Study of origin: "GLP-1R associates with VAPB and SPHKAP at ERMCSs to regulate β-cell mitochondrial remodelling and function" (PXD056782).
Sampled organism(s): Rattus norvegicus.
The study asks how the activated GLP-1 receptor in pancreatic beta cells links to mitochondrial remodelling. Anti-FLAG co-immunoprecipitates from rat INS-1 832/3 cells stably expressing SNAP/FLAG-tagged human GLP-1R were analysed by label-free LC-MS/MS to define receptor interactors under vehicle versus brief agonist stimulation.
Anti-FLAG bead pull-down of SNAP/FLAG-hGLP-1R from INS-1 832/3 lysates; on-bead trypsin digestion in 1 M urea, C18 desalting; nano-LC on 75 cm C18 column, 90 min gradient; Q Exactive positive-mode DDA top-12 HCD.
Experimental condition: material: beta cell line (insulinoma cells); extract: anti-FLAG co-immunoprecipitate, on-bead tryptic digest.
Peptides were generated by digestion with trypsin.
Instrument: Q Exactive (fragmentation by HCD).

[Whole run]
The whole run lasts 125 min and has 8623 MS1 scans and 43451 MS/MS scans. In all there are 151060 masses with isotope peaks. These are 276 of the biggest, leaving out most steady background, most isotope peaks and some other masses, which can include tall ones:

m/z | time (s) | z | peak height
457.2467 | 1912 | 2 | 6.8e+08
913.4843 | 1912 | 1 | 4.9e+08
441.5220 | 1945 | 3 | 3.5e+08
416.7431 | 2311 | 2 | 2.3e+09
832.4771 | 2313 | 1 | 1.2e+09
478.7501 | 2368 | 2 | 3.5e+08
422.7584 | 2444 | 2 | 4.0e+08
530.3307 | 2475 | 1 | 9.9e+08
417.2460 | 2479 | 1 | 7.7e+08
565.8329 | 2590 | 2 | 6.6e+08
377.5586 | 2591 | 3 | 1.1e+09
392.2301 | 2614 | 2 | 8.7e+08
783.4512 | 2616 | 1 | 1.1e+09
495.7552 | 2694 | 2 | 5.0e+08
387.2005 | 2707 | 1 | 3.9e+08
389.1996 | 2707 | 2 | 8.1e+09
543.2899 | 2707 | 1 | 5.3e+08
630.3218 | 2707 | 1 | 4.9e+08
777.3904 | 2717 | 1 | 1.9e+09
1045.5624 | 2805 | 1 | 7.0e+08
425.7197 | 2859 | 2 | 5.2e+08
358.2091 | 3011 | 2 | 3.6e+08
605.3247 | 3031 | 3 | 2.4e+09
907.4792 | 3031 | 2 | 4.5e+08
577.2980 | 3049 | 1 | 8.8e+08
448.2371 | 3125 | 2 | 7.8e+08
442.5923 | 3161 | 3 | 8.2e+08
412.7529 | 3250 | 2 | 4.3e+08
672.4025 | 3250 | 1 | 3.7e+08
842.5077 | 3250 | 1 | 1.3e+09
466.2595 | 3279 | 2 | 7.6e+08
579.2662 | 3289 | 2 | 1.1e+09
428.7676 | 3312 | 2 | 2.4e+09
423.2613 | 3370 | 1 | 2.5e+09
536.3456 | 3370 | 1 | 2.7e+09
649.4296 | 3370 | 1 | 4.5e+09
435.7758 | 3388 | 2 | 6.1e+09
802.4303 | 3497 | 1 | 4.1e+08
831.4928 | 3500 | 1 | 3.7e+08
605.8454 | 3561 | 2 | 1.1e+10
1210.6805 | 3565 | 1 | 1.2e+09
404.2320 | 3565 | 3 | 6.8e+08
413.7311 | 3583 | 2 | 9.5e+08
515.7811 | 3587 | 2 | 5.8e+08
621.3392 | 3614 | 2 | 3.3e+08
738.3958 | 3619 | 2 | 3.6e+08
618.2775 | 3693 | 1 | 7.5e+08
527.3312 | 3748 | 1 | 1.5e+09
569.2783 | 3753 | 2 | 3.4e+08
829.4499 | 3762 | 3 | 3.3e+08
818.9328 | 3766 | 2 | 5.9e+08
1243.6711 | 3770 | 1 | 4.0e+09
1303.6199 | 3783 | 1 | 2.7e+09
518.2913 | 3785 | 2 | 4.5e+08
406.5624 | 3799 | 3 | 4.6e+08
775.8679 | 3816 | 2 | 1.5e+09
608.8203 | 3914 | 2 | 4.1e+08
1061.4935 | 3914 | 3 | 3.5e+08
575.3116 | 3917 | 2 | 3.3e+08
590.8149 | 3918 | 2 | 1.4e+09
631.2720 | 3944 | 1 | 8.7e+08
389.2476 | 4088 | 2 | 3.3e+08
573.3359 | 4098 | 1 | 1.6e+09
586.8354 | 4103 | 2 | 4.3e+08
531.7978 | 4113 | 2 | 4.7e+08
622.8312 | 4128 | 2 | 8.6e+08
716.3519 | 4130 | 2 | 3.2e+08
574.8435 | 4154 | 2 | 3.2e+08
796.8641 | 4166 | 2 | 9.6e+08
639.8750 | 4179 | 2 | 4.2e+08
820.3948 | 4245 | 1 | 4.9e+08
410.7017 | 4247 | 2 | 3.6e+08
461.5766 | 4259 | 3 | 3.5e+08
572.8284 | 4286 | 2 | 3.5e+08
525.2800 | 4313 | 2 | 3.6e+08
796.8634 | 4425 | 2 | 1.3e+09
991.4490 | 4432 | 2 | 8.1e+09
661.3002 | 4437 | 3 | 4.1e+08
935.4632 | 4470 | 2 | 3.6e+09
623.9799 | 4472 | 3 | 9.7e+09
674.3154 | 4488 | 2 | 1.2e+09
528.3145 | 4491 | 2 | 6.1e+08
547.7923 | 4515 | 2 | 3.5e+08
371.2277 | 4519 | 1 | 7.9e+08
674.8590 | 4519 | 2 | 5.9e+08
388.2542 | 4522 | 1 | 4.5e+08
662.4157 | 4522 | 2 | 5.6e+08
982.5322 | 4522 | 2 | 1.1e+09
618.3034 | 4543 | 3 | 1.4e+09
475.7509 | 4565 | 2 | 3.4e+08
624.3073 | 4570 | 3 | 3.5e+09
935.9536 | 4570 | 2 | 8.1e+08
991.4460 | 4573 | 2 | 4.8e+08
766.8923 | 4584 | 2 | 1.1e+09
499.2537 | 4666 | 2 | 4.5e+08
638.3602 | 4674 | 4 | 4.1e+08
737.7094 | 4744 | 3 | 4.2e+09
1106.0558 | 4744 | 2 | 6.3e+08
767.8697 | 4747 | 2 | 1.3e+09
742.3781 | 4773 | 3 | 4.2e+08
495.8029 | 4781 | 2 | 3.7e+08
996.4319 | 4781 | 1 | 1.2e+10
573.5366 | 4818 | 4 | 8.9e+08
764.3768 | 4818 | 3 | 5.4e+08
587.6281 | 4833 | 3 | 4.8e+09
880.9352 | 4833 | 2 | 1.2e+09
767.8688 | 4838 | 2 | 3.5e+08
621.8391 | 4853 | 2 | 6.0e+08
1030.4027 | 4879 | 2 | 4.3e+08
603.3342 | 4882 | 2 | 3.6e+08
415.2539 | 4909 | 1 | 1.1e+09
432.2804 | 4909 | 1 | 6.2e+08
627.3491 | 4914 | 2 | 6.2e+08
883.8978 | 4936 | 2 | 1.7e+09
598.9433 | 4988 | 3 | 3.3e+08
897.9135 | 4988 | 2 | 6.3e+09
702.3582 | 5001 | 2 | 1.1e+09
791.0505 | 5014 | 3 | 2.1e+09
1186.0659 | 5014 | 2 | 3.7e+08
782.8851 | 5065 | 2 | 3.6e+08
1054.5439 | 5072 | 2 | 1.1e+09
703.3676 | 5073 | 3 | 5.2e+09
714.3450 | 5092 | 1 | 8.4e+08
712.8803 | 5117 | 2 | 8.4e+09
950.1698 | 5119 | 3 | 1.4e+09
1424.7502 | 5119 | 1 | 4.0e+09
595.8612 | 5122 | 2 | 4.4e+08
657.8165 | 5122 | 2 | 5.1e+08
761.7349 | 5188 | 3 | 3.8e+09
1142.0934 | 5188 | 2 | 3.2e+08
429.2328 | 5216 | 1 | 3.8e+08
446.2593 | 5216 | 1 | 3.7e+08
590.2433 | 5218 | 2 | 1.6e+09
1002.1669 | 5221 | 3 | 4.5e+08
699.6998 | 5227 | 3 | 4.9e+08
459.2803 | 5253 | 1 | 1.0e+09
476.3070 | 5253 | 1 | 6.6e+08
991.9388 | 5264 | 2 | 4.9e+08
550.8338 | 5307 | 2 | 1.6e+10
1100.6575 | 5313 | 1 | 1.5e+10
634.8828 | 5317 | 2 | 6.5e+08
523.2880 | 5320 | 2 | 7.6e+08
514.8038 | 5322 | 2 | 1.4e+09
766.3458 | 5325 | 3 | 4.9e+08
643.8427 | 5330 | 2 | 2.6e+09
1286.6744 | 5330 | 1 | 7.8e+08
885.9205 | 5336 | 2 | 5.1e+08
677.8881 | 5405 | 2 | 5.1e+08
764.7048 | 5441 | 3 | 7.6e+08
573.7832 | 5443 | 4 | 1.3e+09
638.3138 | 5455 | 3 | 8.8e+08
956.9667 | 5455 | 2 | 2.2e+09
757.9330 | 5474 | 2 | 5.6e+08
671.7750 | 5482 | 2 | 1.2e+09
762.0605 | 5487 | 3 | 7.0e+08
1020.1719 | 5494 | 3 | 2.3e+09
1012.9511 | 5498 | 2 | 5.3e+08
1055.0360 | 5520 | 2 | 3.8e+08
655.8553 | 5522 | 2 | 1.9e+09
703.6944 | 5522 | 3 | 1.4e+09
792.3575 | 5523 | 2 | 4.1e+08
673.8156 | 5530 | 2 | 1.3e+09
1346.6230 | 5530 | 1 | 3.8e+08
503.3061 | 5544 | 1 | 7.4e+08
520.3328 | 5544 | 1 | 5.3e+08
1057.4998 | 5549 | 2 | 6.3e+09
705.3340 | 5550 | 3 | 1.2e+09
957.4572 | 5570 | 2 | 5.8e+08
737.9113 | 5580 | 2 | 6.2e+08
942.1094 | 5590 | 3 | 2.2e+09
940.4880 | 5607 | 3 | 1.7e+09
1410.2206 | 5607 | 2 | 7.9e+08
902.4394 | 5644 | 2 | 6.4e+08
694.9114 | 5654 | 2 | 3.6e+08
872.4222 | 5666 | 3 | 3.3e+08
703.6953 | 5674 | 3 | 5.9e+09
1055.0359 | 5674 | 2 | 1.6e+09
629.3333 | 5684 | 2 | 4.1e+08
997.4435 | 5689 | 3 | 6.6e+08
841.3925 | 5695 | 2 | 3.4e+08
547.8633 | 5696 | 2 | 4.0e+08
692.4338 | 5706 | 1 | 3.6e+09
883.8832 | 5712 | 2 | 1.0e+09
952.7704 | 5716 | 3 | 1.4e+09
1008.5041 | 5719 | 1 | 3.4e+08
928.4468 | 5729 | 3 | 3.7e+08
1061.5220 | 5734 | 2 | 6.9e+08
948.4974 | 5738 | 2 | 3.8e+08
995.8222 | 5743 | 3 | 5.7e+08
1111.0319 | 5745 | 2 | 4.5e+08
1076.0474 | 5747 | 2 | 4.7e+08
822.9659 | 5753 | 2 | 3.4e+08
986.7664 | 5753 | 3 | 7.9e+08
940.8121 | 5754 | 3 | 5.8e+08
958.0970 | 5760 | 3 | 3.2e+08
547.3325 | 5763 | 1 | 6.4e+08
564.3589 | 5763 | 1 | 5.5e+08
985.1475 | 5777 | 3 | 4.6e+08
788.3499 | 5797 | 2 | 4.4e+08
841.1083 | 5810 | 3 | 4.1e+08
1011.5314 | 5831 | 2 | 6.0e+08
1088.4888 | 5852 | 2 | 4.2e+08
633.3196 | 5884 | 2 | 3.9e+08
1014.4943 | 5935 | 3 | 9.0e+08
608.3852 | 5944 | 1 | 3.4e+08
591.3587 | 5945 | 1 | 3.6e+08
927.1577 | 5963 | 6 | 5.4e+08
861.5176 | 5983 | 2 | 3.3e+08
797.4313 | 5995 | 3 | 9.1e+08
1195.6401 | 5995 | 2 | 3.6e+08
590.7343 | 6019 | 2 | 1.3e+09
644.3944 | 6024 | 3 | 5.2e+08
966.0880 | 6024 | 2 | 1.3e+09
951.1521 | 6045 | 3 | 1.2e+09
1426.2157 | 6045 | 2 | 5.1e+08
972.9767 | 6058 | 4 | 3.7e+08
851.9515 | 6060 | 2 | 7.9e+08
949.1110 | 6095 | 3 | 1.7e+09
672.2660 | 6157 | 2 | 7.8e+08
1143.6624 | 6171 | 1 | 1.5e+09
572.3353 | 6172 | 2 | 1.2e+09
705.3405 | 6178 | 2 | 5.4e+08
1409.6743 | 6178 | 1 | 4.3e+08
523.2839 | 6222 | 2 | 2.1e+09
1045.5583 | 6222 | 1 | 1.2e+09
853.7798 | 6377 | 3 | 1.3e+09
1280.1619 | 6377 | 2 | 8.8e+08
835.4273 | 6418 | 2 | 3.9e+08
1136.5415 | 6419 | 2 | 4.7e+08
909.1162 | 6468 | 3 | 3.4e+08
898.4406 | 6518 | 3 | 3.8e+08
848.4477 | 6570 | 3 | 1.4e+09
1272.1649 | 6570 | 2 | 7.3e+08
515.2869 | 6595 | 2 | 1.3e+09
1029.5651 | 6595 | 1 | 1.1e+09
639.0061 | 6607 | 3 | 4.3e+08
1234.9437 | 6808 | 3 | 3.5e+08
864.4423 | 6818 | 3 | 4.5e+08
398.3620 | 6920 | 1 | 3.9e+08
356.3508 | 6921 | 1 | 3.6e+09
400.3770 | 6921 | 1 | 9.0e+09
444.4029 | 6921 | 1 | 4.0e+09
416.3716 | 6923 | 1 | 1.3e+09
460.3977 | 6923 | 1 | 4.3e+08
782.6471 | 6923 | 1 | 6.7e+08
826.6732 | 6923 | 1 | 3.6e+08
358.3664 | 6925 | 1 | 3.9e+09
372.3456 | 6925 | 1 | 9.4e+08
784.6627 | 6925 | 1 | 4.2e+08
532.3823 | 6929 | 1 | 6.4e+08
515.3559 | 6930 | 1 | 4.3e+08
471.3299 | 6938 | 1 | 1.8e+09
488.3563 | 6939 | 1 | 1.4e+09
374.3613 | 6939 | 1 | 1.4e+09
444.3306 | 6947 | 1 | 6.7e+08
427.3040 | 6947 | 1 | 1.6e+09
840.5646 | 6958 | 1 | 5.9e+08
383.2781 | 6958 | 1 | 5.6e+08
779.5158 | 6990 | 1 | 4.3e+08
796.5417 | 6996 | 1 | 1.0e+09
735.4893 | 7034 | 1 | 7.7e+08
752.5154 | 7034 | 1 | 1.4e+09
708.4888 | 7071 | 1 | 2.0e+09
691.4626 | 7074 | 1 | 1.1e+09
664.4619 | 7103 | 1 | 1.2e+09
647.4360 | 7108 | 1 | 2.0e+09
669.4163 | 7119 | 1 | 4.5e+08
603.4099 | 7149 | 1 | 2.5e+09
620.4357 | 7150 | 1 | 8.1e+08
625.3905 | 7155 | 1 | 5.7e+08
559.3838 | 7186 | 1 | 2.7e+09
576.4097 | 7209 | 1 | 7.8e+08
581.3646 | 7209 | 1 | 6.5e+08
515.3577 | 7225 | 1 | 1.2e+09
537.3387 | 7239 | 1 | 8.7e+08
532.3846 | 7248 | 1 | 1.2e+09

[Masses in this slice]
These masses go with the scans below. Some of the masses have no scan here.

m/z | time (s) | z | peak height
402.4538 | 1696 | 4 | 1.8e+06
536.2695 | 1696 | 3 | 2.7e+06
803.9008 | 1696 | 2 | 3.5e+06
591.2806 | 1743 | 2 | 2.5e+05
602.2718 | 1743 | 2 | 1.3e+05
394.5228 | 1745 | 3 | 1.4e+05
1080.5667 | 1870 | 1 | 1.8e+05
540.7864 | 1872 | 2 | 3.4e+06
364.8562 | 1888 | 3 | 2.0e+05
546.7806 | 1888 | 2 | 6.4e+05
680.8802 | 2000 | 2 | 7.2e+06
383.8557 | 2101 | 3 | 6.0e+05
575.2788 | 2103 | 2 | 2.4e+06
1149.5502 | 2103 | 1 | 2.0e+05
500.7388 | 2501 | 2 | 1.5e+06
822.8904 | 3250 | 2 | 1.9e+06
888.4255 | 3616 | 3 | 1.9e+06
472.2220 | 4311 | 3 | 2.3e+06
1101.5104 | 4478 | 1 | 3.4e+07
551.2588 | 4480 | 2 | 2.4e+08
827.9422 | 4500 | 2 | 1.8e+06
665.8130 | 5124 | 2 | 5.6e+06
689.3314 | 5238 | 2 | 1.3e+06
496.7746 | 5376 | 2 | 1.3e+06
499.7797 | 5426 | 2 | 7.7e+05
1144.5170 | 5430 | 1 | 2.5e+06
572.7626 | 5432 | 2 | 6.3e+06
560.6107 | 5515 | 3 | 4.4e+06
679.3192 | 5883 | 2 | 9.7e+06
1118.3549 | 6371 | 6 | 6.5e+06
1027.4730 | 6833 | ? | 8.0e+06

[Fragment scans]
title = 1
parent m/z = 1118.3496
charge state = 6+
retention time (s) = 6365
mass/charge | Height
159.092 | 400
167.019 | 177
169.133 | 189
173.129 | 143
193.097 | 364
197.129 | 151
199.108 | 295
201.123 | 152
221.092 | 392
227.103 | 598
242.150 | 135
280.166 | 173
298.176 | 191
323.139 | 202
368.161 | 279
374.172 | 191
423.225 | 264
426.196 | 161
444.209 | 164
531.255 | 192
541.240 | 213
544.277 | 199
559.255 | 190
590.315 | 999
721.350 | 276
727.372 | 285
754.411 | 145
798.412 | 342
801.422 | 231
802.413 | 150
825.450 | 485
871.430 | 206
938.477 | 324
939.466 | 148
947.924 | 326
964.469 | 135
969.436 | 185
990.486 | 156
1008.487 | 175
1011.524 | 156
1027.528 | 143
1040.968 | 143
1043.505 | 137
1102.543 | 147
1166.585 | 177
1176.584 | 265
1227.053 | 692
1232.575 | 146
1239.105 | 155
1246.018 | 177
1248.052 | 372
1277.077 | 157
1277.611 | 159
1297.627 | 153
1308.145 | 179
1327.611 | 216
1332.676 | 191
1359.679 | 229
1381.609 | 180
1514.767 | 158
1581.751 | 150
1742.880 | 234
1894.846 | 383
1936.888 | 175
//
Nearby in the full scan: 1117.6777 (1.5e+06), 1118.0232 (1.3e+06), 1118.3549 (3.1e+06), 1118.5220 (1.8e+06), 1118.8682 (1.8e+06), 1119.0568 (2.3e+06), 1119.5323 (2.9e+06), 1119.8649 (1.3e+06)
Peak labels: no ion series assigned
Peptide: unassigned

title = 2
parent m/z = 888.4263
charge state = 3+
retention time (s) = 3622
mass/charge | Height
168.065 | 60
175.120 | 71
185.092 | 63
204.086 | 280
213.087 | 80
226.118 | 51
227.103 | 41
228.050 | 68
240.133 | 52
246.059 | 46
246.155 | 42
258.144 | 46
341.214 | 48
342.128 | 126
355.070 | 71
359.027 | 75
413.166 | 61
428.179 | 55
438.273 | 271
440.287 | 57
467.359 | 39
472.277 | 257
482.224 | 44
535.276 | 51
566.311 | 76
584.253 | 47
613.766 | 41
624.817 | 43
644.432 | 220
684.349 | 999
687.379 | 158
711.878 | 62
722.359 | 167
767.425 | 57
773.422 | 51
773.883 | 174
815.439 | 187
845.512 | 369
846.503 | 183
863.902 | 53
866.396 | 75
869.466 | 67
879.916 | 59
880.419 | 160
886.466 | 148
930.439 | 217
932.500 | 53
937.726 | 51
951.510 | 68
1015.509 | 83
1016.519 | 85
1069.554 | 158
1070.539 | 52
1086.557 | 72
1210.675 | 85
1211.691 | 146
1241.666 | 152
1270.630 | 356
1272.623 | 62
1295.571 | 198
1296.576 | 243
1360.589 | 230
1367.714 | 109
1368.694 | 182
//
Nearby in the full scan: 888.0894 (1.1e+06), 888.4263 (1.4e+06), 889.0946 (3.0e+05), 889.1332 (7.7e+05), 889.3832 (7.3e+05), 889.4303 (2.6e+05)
Peak labels: y1 175.12; b2-H2O 240.13; y2 246.16; b2 258.14; internal-PDE 342.13; internal-PDEA 413.17; internal-PSEN 428.18; b9-NH3 2+ 482.22; y10-NH3 2+ 535.28; y13 2+ 684.35; y6 687.38; y7 815.44; b8-NH3 866.40; y8 886.47; y9 1015.51; y9 13C 1016.52; y10 1086.56; y12 1270.63; b12 1295.57; b12 13C 1296.58; y13 1367.71
Peptide: EKPSENPTPDEAPPSAEAQAEQLAR via the M+1 peak - good

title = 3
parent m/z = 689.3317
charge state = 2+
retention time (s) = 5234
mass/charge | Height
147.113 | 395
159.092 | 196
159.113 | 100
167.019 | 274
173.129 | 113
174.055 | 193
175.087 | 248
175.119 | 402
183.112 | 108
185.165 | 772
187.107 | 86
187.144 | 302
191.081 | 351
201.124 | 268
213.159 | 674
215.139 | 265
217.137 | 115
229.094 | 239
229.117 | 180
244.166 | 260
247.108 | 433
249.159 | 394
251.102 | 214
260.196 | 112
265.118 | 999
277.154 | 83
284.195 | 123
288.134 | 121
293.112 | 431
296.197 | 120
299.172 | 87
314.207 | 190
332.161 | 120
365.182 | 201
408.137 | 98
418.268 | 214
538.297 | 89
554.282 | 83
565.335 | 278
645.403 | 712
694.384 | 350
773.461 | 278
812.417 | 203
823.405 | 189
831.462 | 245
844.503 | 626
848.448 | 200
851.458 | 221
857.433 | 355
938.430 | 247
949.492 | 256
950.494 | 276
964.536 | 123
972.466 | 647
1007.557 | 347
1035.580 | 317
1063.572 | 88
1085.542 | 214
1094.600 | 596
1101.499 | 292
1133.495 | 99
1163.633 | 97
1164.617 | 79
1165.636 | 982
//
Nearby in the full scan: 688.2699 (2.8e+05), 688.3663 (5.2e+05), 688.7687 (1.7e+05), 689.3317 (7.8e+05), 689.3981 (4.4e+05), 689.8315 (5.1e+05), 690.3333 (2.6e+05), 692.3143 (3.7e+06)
Peak labels: y1 147.11; y2 260.20; a2 265.12; b2 293.11; y3-NH3 314.21; internal-DYE 408.14; y4 418.27; y5 565.34; y6 694.38; y7 857.43; y8 972.47; y9 1085.54
Peptide: EYIDYEFSALK - firm

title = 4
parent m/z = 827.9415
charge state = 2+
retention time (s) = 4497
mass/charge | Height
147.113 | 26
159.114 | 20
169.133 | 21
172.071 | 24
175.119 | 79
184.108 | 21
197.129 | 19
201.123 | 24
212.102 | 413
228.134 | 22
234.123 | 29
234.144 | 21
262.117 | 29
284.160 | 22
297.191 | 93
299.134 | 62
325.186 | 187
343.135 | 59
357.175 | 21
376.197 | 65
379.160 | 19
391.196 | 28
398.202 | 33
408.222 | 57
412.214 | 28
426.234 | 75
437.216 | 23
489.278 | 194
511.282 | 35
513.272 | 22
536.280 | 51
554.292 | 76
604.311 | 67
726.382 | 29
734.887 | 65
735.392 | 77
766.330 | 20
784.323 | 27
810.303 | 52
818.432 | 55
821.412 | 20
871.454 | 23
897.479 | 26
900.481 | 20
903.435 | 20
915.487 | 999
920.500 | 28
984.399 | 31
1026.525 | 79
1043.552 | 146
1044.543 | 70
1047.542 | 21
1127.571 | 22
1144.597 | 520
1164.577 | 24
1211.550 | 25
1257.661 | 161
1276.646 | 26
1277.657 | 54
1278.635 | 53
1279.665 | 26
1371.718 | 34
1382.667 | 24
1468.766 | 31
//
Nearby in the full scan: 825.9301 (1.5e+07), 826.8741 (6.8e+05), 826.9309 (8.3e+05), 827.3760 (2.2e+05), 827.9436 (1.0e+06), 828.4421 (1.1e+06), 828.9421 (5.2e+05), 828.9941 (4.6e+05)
Peak labels: a2 159.11; y1 175.12; internal-PN-CO 184.11; internal-PN 212.10; internal-NI 228.13; b3 284.16; internal-SPN 299.13; internal-PNI 325.19; y4 376.20; b4 398.20; internal-PNIT 426.23; y5 489.28; b5 511.28; y10-H2O 2+ 513.27; internal-PNITQ 554.29; y6 604.31; y14-NH3 2+ 726.38; y14 2+ 734.89; y14 2+ 13C 735.39; y8 818.43; y9-H2O 897.48; y9 915.49; b9-H2O 920.50; y10-NH3 1026.53; y10 1043.55; y11-NH3 1127.57; y11 1144.60; y12 1257.66; b12 1279.67; y13 1371.72; y14 1468.77
Peptide: VSPNITQPTLDLGSGR - firm

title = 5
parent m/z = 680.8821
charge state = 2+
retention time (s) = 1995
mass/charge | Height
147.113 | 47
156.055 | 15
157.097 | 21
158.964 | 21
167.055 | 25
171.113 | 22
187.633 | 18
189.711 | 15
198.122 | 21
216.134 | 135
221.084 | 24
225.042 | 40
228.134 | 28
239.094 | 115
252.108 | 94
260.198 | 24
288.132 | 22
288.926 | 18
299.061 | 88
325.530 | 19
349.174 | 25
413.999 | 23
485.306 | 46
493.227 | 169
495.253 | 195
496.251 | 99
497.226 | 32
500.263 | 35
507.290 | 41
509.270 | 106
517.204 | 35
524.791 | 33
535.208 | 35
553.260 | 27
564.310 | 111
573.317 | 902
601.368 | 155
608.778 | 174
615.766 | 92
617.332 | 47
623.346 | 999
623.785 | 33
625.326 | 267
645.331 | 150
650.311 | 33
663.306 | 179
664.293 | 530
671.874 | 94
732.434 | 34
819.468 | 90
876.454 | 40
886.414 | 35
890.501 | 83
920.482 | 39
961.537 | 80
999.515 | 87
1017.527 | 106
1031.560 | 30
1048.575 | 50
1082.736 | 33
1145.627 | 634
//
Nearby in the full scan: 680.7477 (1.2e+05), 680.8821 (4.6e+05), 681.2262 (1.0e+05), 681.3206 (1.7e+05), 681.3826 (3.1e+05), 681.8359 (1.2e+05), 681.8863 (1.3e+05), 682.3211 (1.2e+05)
Peak labels: no ion series assigned
Peptide: none found

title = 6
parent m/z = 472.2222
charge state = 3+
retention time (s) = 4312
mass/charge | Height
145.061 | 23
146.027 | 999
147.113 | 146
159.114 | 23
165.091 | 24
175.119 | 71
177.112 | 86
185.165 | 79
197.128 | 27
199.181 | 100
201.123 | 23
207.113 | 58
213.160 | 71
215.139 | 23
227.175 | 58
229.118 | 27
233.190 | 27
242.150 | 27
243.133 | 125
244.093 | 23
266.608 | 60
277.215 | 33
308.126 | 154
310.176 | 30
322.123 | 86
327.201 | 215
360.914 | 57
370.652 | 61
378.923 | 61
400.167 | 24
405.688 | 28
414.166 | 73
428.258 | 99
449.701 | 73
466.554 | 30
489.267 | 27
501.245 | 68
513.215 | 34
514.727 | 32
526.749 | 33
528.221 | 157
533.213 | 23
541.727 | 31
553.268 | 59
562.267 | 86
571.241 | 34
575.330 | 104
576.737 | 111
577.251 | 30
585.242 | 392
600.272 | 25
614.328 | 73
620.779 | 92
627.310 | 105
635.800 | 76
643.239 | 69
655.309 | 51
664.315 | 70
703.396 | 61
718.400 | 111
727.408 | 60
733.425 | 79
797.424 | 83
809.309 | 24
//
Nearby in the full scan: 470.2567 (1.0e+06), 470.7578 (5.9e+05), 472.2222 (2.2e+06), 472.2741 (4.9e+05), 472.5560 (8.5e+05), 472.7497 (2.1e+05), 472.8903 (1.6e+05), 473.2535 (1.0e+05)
Peak labels: b2 145.06; y1 147.11; prec-NH3 3+ 466.55; y4 489.27; y9 2+ 526.75; y10-H2O 2+ 553.27; y10 2+ 562.27; y11 2+ 635.80; b6 643.24; y12-H2O 2+ 655.31; y12 2+ 664.32; b8-H2O 809.31
Peptide: SGFALEPSVENVK plus a calcium ion in place of two protons (+37.947 Da), site not determined - tentative

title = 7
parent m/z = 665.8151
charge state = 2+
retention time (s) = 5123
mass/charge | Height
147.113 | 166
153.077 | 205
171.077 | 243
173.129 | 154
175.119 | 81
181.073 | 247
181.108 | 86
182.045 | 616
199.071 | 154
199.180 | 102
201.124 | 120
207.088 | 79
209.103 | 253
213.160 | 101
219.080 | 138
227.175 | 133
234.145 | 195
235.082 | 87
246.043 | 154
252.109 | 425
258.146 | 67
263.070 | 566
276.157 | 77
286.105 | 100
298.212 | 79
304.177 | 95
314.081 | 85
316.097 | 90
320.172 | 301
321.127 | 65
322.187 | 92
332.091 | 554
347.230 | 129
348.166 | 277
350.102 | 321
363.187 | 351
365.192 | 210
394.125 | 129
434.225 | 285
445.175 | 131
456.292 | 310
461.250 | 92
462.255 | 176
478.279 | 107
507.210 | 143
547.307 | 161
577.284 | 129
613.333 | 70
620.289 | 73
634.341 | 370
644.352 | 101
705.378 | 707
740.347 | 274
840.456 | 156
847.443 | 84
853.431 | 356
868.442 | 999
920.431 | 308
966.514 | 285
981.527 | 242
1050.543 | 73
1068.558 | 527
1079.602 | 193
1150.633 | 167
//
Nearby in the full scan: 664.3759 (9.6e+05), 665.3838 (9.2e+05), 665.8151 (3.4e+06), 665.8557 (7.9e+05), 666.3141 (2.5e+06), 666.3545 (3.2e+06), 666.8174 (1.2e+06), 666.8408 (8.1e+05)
Peak labels: y1 147.11; internal-SL-CO 173.13; b2-CH4SO 199.07; internal-SL 201.12; y2-H2O 258.15; b2 263.07; y2 276.16; b3-CH4SO 286.11; b3-H2O 332.09; b3 350.10; y3 363.19; y4 434.23; b4-H2O 445.18; y5 547.31; y6 634.34; y7 705.38; y8 868.44; y9 981.53; y10-H2O 1050.54; y10 1068.56
Peptide: DM[Oxidation]SLYASLASEK - firm

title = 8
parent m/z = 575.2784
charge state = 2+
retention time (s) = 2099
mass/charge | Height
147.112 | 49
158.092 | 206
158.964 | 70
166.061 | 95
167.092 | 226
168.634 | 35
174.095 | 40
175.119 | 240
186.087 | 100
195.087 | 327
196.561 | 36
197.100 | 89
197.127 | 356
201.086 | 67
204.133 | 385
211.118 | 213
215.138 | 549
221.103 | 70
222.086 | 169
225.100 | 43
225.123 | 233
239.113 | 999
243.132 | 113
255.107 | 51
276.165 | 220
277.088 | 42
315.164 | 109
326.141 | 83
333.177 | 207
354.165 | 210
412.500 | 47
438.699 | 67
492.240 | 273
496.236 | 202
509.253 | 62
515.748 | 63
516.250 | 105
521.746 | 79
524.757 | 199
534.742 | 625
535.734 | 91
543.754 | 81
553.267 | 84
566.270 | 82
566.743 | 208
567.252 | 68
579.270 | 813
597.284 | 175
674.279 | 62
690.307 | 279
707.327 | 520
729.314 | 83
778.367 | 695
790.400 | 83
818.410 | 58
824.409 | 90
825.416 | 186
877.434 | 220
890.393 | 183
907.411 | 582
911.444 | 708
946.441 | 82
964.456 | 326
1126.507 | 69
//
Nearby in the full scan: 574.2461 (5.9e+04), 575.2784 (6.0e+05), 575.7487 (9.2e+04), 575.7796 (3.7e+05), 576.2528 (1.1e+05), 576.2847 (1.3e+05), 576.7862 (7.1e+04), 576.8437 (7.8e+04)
Peak labels: y1 147.11; y2 204.13; a2 211.12; b2-H2O 221.10; b2 239.11; y3-H2O 315.16; b3 326.14; y3 333.18; y4 496.24; y10-H2O 2+ 515.75; y10 2+ 524.76; b6 553.27; prec-H2O 2+ 566.27; y5-H2O 579.27; y5 597.28; y8 824.41; y9 911.44
Peptide: THSGGITYEGK - firm

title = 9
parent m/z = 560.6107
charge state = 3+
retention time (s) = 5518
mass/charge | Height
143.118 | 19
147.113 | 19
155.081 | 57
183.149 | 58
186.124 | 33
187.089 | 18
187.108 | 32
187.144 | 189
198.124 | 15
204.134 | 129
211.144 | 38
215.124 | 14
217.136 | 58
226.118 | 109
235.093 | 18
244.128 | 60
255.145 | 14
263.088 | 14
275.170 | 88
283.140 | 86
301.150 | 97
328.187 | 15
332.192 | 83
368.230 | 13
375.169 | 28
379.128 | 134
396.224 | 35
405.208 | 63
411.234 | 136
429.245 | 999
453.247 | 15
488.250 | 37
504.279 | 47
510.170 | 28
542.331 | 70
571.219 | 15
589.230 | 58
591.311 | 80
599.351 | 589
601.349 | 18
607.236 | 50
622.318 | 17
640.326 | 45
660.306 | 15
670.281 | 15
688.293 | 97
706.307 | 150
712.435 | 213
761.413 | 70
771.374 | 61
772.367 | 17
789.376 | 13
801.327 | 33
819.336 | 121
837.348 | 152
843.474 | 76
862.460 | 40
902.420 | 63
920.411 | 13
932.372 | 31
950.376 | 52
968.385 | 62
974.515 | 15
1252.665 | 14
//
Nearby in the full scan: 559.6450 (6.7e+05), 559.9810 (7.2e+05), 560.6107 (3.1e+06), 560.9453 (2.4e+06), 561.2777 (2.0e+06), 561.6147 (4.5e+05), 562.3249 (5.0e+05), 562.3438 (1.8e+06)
Peak labels: y1 147.11; internal-PG 155.08; internal-LP-CO 183.15; y2-H2O 186.12; y2-NH3 187.11; y2 204.13; internal-LP 211.14; y5 2+ 215.12; b2-H2O 226.12; b2 244.13; y3 275.17; internal-PGAG 283.14; internal-EVV 328.19; y4 332.19; y5 429.25; y6 542.33; y7 599.35; y8 712.44; b8-H2O 950.38; b8 968.39
Peptide: KDCEVVM[Oxidation]M[Oxidation]IGLPGAGK - firm

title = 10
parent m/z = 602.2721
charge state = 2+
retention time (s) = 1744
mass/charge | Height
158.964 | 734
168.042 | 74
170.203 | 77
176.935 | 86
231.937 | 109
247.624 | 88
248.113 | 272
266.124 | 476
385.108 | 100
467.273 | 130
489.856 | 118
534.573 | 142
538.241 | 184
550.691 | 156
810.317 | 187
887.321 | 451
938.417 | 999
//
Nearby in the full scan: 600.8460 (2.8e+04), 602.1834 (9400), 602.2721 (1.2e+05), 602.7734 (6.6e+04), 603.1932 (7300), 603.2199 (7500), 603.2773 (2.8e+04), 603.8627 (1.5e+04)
Peak labels: b3-H2O 248.11; b3 266.12; y11 2+ 538.24; b10 887.32; y10 938.42
Peptide: GAHPSGGADDVAK with a sodium ion in place of a proton (+21.982 Da) (unlocalised) - tentative

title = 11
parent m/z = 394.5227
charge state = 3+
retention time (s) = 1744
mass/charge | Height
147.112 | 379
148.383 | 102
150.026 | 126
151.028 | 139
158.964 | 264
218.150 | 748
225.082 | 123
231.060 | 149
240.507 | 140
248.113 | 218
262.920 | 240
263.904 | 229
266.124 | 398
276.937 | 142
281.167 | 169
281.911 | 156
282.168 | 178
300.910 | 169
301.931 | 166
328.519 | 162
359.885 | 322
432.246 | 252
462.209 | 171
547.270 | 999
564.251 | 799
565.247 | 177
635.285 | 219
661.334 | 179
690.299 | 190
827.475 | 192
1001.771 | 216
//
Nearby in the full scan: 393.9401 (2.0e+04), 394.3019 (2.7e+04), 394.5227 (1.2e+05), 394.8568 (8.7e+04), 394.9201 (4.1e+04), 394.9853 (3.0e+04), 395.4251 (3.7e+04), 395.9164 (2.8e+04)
Peak labels: y1 147.11; y2 218.15; internal-DD 231.06; b3-H2O 248.11; b3 266.12; y4 432.25; y5 547.27; b7 564.25; b8 635.29
Peptide: GAHPSGGADDVAK - firm

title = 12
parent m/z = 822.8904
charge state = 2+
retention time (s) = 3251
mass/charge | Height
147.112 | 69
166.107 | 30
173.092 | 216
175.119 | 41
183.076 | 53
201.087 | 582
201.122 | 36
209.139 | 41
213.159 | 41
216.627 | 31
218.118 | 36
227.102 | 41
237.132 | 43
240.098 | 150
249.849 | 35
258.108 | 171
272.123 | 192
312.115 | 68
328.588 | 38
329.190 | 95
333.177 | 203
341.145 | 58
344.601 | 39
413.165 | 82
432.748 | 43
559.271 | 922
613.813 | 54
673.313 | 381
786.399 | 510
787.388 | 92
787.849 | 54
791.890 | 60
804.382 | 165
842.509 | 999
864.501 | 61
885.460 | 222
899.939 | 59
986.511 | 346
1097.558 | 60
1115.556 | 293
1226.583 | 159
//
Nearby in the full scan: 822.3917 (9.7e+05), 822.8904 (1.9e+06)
Peak labels: y1 147.11; a2 173.09; b2-H2O 183.08; b2 201.09; internal-TV 201.12; internal-VL 213.16; internal-PE 227.10; internal-EQ-H2O 240.10; internal-EQ 258.11; b3 272.12; y3 333.18; internal-NPE 341.15; internal-PEGE 413.17; y5 559.27; y6 673.31; y7 786.40; y8 885.46; y9 986.51; y10 1115.56; y11-NH3 1226.58
Peptide: AEAEQETVLNPEGEK via the M+1 peak - firm

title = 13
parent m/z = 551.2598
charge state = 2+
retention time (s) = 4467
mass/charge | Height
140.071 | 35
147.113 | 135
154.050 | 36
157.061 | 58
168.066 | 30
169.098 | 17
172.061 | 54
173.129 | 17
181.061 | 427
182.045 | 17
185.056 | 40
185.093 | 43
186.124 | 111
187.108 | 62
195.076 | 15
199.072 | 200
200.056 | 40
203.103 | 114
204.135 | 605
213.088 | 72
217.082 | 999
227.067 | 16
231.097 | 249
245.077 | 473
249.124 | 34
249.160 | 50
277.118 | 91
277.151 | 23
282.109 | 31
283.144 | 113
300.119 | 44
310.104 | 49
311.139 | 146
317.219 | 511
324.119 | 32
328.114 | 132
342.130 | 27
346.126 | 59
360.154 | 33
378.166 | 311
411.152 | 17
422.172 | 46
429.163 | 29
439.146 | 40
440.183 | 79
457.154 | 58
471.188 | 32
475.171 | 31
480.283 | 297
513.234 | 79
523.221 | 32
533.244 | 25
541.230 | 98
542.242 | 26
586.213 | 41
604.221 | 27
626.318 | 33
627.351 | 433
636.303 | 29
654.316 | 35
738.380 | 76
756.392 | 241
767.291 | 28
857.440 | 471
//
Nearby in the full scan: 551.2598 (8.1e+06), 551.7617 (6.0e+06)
Peak labels: y1 147.11; y2-H2O 186.12; y2-NH3 187.11; internal-ET-CO 203.10; y2 204.14; internal-ET-H2O 213.09; a2 217.08; b2-H2O 227.07; internal-ET 231.10; b2 245.08; internal-EF-CO 249.12; internal-EF 277.12; internal-FY-CO 283.14; internal-FY 311.14; y3 317.22; b3-H2O 328.11; b3 346.13; internal-TEF-H2O 360.15; internal-TEF 378.17; internal-EFY-H2O 422.17; internal-EFY 440.18; b4-H2O 457.15; b4 475.17; y4 480.28; internal-TEFY 541.23; b5-H2O 604.22; y5 627.35; y6-H2O 738.38; y6 756.39; b6-H2O 767.29; y7 857.44
Peptide: DETEFYLGK - firm

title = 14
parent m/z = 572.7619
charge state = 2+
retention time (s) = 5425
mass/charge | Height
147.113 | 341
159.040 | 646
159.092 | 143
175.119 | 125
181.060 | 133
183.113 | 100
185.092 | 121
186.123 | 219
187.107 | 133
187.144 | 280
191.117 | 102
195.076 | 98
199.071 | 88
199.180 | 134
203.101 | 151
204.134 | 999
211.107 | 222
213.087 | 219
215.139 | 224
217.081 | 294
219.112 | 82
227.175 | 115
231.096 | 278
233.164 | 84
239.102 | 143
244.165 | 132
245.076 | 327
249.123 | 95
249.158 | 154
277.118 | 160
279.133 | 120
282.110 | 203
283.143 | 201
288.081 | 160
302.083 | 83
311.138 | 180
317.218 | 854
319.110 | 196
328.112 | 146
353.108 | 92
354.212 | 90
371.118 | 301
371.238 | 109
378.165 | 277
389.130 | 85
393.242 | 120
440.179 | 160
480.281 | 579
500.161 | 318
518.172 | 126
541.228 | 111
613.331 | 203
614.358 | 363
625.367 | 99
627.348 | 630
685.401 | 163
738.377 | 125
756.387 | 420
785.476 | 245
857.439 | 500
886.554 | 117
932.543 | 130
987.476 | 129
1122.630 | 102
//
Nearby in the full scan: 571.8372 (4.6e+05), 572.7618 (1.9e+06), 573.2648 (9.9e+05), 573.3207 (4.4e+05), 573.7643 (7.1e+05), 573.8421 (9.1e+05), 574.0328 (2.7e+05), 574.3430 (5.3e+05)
Relative to scan 13, the neutral mass is about 43.00 Da heavier. Recurring here: that scan's y1, y2, y3, y4, y5, y6 and y7. Moved by the same mass: scan 13's b2 to 288.08, b3 to 389.13, b4 to 518.17.
Peak labels: y1 147.11; b1 159.04; y2-H2O 186.12; y2-NH3 187.11; internal-ET-CO 203.10; y2 204.13; internal-ET-H2O 213.09; internal-ET 231.10; internal-EF-CO 249.12; internal-EF 277.12; internal-FY-CO 283.14; b2 288.08; internal-FY 311.14; y3 317.22; b3-H2O 371.12; internal-TEF 378.17; b3 389.13; internal-EFY 440.18; y4 480.28; b4-H2O 500.16; b4 518.17; internal-TEFY 541.23; y5 627.35; y6-H2O 738.38; y6 756.39; y7 857.44
Peptide: [Carbamyl]-DETEFYLGK - good

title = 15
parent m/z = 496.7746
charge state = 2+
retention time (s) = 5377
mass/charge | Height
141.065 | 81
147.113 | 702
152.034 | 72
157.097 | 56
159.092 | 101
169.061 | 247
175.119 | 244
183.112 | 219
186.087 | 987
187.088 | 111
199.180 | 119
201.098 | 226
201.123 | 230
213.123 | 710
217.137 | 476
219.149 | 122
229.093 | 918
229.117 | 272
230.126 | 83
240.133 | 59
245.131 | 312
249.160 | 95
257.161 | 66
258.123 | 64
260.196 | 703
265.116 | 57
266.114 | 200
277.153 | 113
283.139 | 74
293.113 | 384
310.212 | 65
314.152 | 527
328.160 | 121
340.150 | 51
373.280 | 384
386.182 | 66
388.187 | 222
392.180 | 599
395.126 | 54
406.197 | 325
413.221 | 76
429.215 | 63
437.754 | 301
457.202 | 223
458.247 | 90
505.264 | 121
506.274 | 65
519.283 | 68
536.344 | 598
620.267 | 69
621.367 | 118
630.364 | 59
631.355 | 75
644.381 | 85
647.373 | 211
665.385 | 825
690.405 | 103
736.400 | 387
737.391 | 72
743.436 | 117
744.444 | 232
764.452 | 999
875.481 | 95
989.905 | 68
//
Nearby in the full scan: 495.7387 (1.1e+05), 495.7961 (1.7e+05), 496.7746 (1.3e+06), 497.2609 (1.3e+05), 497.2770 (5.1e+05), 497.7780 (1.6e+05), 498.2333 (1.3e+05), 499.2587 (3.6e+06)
Peak labels: y1 147.11; a2 201.10; internal-VE-CO 201.12; b2 229.09; internal-VE 229.12; internal-YL-CO 249.16; y2 260.20; internal-EY-CO 265.12; internal-YL 277.15; internal-EY 293.11; b3 328.16; y3 373.28; internal-EYL-H2O 388.19; internal-VEY 392.18; internal-EYL 406.20; y7-H2O 2+ 437.75; b4 457.20; internal-VEYL 505.26; internal-EYLL 519.28; y4 536.34; b5 620.27; y5-H2O 647.37; y5 665.39; y6 764.45; y7-NH3 875.48
Peptide: [Carbamyl]-GQVEYLLK - good

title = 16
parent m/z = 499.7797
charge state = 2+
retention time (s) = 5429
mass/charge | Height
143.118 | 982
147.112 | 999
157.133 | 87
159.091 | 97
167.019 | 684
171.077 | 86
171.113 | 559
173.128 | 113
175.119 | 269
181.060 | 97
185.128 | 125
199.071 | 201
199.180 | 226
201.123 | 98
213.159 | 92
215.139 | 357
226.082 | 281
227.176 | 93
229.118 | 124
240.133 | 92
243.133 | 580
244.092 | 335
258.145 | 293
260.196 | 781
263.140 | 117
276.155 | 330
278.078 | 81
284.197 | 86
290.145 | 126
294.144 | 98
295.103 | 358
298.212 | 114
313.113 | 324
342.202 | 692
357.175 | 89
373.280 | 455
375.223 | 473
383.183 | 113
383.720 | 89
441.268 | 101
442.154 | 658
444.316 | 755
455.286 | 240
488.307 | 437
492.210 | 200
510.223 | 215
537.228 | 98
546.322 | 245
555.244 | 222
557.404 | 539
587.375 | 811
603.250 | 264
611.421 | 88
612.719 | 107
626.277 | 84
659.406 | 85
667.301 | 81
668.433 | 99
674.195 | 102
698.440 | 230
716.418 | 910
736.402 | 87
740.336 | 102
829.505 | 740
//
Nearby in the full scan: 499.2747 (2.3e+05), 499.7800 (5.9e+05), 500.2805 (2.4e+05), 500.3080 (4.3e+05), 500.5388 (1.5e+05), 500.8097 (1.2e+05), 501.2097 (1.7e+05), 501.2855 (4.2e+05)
Peak labels: y1 147.11; a2 171.08; b2-H2O 181.06; b2 199.07; y2 260.20; b3-H2O 295.10; internal-LAL 298.21; b3 313.11; internal-NEL 357.18; y3 373.28; b4 442.15; y4 444.32; b5-H2O 537.23; b5 555.24; y5 557.40; b6 626.28; y6-H2O 668.43
Peptide: [Gln->pyro-Glu]-QSNELALLK - firm

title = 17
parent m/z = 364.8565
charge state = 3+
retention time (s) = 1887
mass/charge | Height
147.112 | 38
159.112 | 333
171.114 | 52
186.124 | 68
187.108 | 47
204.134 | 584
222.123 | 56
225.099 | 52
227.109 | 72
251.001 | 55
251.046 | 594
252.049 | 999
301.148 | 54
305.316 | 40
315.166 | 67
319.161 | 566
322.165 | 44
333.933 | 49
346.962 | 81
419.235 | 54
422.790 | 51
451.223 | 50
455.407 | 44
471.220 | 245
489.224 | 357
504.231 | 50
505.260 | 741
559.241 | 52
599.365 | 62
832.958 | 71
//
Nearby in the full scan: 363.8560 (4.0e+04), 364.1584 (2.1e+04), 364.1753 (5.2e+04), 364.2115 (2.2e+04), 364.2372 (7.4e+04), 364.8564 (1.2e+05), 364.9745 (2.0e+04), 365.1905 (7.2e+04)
Peak labels: y1 147.11; b2 186.12; y2-NH3 187.11; y2 204.13; y3-H2O 301.15; b3 315.17; y3 319.16; b5-H2O 471.22; b5 489.22; y5 505.26
Peptide: KGESSVSVDGK - firm

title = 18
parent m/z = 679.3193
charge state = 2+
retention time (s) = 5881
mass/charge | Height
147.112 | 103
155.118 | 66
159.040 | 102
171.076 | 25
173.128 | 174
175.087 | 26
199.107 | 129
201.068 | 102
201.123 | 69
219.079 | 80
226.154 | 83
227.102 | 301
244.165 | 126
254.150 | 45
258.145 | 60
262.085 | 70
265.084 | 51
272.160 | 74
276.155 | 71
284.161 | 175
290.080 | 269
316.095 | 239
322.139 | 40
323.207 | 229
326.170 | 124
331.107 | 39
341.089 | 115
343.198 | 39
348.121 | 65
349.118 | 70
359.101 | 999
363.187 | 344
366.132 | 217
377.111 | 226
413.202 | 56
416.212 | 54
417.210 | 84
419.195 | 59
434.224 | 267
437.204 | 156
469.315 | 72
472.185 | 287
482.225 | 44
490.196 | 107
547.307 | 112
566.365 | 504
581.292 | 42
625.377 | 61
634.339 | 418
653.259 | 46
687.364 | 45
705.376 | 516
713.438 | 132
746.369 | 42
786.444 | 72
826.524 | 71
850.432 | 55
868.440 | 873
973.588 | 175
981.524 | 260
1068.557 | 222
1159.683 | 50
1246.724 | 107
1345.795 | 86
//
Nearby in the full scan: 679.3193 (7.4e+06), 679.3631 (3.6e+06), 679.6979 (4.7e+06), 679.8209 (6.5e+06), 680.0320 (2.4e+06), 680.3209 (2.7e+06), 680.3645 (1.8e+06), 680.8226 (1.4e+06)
Against scan 7, this peptide measures about 27.01 Da heavier. The peaks in common include scan 7's y3, y4, y5, y6, y7, y8, y9 and y10. Moved by the same mass: that scan's b2 to 290.08, b3 to 377.11.
Peak labels: y1 147.11; b1 159.04; internal-SL-CO 173.13; internal-MS-H2O 201.07; internal-SL 201.12; internal-MS 219.08; internal-ASL-H2O 254.15; y2-H2O 258.15; a2 262.09; internal-ASL 272.16; y2 276.16; b2 290.08; internal-YAS 322.14; internal-ASLA 343.20; a3 349.12; b3-H2O 359.10; y3 363.19; b3 377.11; y4-H2O 416.21; y4 434.22; b4-H2O 472.19; b4 490.20; y5 547.31; y6 634.34; b5 653.26; y7-H2O 687.36; y7 705.38; y8-H2O 850.43; y8 868.44; y9 981.52; y10 1068.56
Peptide: [Carbamyl]-DMSLYASLASEK - good

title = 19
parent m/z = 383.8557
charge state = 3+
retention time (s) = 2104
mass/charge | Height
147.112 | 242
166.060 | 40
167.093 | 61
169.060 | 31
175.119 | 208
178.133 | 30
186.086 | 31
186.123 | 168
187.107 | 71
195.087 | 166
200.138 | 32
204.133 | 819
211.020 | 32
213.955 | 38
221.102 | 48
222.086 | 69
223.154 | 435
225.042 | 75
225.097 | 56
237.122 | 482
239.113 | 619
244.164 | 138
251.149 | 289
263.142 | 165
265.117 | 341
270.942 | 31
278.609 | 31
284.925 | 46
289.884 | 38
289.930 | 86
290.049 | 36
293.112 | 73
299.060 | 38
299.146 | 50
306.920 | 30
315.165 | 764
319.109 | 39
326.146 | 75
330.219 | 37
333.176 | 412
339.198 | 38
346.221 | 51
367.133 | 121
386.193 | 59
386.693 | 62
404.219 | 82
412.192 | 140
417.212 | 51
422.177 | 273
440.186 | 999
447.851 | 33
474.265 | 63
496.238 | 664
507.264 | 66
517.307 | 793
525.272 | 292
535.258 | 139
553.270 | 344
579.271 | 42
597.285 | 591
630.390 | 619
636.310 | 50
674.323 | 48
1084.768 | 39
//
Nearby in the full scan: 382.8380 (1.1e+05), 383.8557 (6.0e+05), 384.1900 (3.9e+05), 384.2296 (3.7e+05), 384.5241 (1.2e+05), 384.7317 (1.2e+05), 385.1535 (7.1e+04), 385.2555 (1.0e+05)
The same neutral mass as scan 8, in a different charge state and at about the same time. Shared peaks include that scan's b2, b3, b6, y1, y2, y3, y4 and y5.
Peak labels: y1 147.11; y3 2+ 167.09; y2-H2O 186.12; y2-NH3 187.11; y2 204.13; b2-H2O 221.10; internal-HS 225.10; internal-TY-CO 237.12; b2 239.11; internal-TY 265.12; internal-YE 293.11; y5 2+ 299.15; y3-H2O 315.17; b3 326.15; y3 333.18; a5 412.19; b5-H2O 422.18; b5 440.19; y4 496.24; a6 525.27; b6-H2O 535.26; b6 553.27; y5-H2O 579.27; y5 597.29; b7-H2O 636.31
Peptide: THSGGITYEGK - firm

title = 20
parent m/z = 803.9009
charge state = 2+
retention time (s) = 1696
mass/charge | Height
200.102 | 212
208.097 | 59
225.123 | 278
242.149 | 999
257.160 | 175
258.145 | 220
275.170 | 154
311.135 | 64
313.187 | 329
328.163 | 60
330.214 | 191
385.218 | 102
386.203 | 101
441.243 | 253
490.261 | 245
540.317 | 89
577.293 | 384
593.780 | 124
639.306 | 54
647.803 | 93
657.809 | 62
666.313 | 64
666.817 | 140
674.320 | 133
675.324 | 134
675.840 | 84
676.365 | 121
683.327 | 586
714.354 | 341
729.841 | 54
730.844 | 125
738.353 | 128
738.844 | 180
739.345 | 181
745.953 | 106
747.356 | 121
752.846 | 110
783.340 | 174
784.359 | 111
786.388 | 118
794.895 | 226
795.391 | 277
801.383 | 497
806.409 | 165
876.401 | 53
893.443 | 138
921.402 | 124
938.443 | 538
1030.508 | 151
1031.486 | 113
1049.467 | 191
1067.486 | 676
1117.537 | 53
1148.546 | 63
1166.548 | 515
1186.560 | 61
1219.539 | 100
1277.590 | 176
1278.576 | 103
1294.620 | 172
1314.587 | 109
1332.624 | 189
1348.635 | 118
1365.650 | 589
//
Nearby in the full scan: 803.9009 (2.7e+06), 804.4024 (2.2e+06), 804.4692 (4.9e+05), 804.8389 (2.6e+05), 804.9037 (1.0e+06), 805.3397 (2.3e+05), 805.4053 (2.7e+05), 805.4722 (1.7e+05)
Peak labels: internal-QA 200.10; b2-NH3 225.12; b2 242.15; y2-H2O 257.16; y2-NH3 258.15; y2 275.17; b3 313.19; internal-QAQ 328.16; y3-H2O 385.22; y3-NH3 386.20; b4 441.24; y4 490.26; b5 540.32; y5 577.29; b11-H2O 2+ 593.78; y11 2+ 647.80; b12-H2O 2+ 657.81; b12 2+ 666.82; y12-H2O 2+ 674.32; y12 2+ 683.33; y6 714.35; b13 2+ 730.84; y13-H2O 2+ 738.35; y13-NH3 2+ 738.84; y13-NH3 2+ 13C 739.35; y13 2+ 747.36; y7-NH3 784.36; prec-H2O 2+ 794.90; prec-NH3 2+ 795.39; y7 801.38; b7 806.41; b8 893.44; y8 938.44; b9 1030.51; y9-H2O 1049.47; y9 1067.49; b10 1117.54; y10-H2O 1148.55; y10 1166.55; b11-H2O 1186.56; y11-NH3 1277.59; y11 1294.62; b12 1332.62; y12-NH3 1348.64; y12 1365.65
Peptide: LQAQVEHSHSSQQK - firm

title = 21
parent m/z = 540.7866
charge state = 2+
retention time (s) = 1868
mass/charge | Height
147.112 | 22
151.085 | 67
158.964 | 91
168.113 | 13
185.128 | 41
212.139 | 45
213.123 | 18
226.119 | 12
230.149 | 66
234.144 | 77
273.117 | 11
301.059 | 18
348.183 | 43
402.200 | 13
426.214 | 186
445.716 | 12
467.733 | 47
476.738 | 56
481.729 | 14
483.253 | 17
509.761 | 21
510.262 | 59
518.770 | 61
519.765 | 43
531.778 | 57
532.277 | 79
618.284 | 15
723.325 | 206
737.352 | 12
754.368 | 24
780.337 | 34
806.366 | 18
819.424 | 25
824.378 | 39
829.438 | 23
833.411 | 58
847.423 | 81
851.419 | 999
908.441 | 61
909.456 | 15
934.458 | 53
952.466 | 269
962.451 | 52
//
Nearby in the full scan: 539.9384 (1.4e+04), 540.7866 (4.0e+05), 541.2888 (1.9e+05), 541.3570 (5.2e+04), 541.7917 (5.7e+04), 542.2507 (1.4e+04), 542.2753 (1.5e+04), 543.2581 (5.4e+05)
Peak labels: y1 147.11; b2-H2O 212.14; b2-NH3 213.12; internal-PQ 226.12; b2 230.15; y2 234.14; y7 2+ 426.21; b8 2+ 467.73; y8 2+ 476.74; prec-H2O 2+ 531.78; prec-NH3 2+ 532.28; internal-PQQLE[Cation:Na] 618.28; y6 754.37; y7-H2O 833.41; b7 847.42; y7 851.42; b8 934.46; y8 952.47
Peptide: KTPQQLESK with a sodium ion in place of a proton (+21.982 Da); the site is not settled - good

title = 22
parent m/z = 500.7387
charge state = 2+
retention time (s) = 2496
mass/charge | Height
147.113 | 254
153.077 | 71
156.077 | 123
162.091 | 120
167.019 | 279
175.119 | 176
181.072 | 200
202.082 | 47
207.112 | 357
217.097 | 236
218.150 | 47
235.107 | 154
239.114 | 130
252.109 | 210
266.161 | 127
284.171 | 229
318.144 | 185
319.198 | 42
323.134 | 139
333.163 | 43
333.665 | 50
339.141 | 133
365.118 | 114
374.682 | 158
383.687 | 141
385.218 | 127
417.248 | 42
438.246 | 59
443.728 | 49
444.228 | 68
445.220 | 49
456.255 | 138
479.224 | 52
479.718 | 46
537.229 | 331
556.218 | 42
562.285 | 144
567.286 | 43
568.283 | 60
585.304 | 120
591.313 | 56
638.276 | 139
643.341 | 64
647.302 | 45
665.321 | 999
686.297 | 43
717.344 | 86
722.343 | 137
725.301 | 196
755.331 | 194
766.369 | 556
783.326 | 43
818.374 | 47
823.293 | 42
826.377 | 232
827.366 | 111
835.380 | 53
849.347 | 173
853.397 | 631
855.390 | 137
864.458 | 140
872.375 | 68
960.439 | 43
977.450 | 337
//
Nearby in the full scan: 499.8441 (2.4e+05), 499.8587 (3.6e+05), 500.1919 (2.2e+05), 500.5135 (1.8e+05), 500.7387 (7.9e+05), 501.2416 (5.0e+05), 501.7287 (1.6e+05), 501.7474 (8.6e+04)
Peak labels: y1 147.11; a2 207.11; b2-H2O 217.10; y2 218.15; b2 235.11; b3-H2O 318.14; y6 2+ 333.16; y7-H2O 2+ 374.68; y7 2+ 383.69; y4 417.25; y6 665.32; a7 755.33; y7 766.37; b7 783.33; y8 853.40
Peptide: FSTPEQAAK and a sodium ion in place of a proton (+21.982 Da), position not fixed by the fragments - good

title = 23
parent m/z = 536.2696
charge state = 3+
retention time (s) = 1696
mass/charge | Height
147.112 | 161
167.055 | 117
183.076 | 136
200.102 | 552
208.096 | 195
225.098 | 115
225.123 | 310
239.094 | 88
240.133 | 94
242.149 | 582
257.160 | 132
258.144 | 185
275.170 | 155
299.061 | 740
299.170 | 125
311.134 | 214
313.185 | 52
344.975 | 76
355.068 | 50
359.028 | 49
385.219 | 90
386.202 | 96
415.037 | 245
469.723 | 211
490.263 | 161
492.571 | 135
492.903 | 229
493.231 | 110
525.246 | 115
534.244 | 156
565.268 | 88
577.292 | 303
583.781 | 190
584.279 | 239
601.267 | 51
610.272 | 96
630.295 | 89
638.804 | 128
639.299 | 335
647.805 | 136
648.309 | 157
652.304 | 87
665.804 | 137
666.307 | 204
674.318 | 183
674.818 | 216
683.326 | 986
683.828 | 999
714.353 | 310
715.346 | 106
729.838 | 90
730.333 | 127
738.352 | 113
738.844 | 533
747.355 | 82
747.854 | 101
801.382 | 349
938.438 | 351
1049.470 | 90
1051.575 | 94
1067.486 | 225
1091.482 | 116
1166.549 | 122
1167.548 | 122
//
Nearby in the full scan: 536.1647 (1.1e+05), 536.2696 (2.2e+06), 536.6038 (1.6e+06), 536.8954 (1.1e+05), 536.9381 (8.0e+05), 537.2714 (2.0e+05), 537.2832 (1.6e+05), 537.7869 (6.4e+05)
The same neutral mass as scan 20, in a different charge state and at about the same time. The peaks in common include scan 20's y6, y7, y8, y9, y10, y11 2+, y12 2+ and y13 2+.
Peak labels: y1 147.11; internal-QA 200.10; internal-HS 225.10; b2-NH3 225.12; b2 242.15; y2-H2O 257.16; y2-NH3 258.14; y2 275.17; internal-AQV 299.17; b3 313.19; y3-H2O 385.22; y3-NH3 386.20; y8 2+ 469.72; y4 490.26; y9-H2O 2+ 525.25; y9 2+ 534.24; y5 577.29; y10 2+ 583.78; y10 2+ 13C 584.28; y11-H2O 2+ 638.80; y11-NH3 2+ 639.30; y11 2+ 647.81; y11 2+ 13C 648.31; y12-H2O 2+ 674.32; y12-NH3 2+ 674.82; y12 2+ 683.33; y12 2+ 13C 683.83; y6 714.35; y13-H2O 2+ 738.35; y13-NH3 2+ 738.84; y13 2+ 747.36; y13 2+ 13C 747.85; y7 801.38; y8 938.44; y9-H2O 1049.47; y9 1067.49; y10 1166.55; y10 13C 1167.55
Peptide: LQAQVEHSHSSQQK - firm

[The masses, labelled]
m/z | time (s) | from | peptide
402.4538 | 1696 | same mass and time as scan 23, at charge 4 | LQAQVEHSHSSQQK
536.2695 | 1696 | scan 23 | LQAQVEHSHSSQQK
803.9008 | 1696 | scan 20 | LQAQVEHSHSSQQK
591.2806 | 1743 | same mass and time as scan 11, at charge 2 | GAHPSGGADDVAK
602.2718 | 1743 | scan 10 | GAHPSGGADDVAK + a sodium ion in place of a proton (+21.982 Da) (site open) (only a guess)
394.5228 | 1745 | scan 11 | GAHPSGGADDVAK
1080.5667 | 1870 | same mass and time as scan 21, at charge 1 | KTPQQLESK plus a sodium ion in place of a proton (+21.982 Da), site not determined
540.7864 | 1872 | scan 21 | KTPQQLESK with a sodium ion in place of a proton (+21.982 Da) (unlocalised)
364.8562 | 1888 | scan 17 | KGESSVSVDGK
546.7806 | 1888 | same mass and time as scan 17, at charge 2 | KGESSVSVDGK
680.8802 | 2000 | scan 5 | unknown
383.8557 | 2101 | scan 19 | THSGGITYEGK
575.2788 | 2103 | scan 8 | THSGGITYEGK
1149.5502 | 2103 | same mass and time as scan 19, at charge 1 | THSGGITYEGK
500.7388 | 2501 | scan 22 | FSTPEQAAK plus a sodium ion in place of a proton (+21.982 Da), site not determined
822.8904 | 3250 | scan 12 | AEAEQETVLNPEGEK via the M+1 peak
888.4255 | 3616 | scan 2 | EKPSENPTPDEAPPSAEAQAEQLAR via the M+1 peak
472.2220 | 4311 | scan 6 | SGFALEPSVENVK plus a calcium ion in place of two protons (+37.947 Da), site not determined (only a guess)
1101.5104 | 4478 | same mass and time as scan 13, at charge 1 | DETEFYLGK
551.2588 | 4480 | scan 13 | DETEFYLGK
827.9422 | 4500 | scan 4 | VSPNITQPTLDLGSGR
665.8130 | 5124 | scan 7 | DM[Oxidation]SLYASLASEK
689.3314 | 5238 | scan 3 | EYIDYEFSALK
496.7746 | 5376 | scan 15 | [Carbamyl]-GQVEYLLK
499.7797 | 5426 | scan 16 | [Gln->pyro-Glu]-QSNELALLK
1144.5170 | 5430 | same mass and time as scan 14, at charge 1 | [Carbamyl]-DETEFYLGK
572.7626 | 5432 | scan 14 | [Carbamyl]-DETEFYLGK
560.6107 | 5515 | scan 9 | KDCEVVM[Oxidation]M[Oxidation]IGLPGAGK
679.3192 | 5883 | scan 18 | [Carbamyl]-DMSLYASLASEK
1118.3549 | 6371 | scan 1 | unknown
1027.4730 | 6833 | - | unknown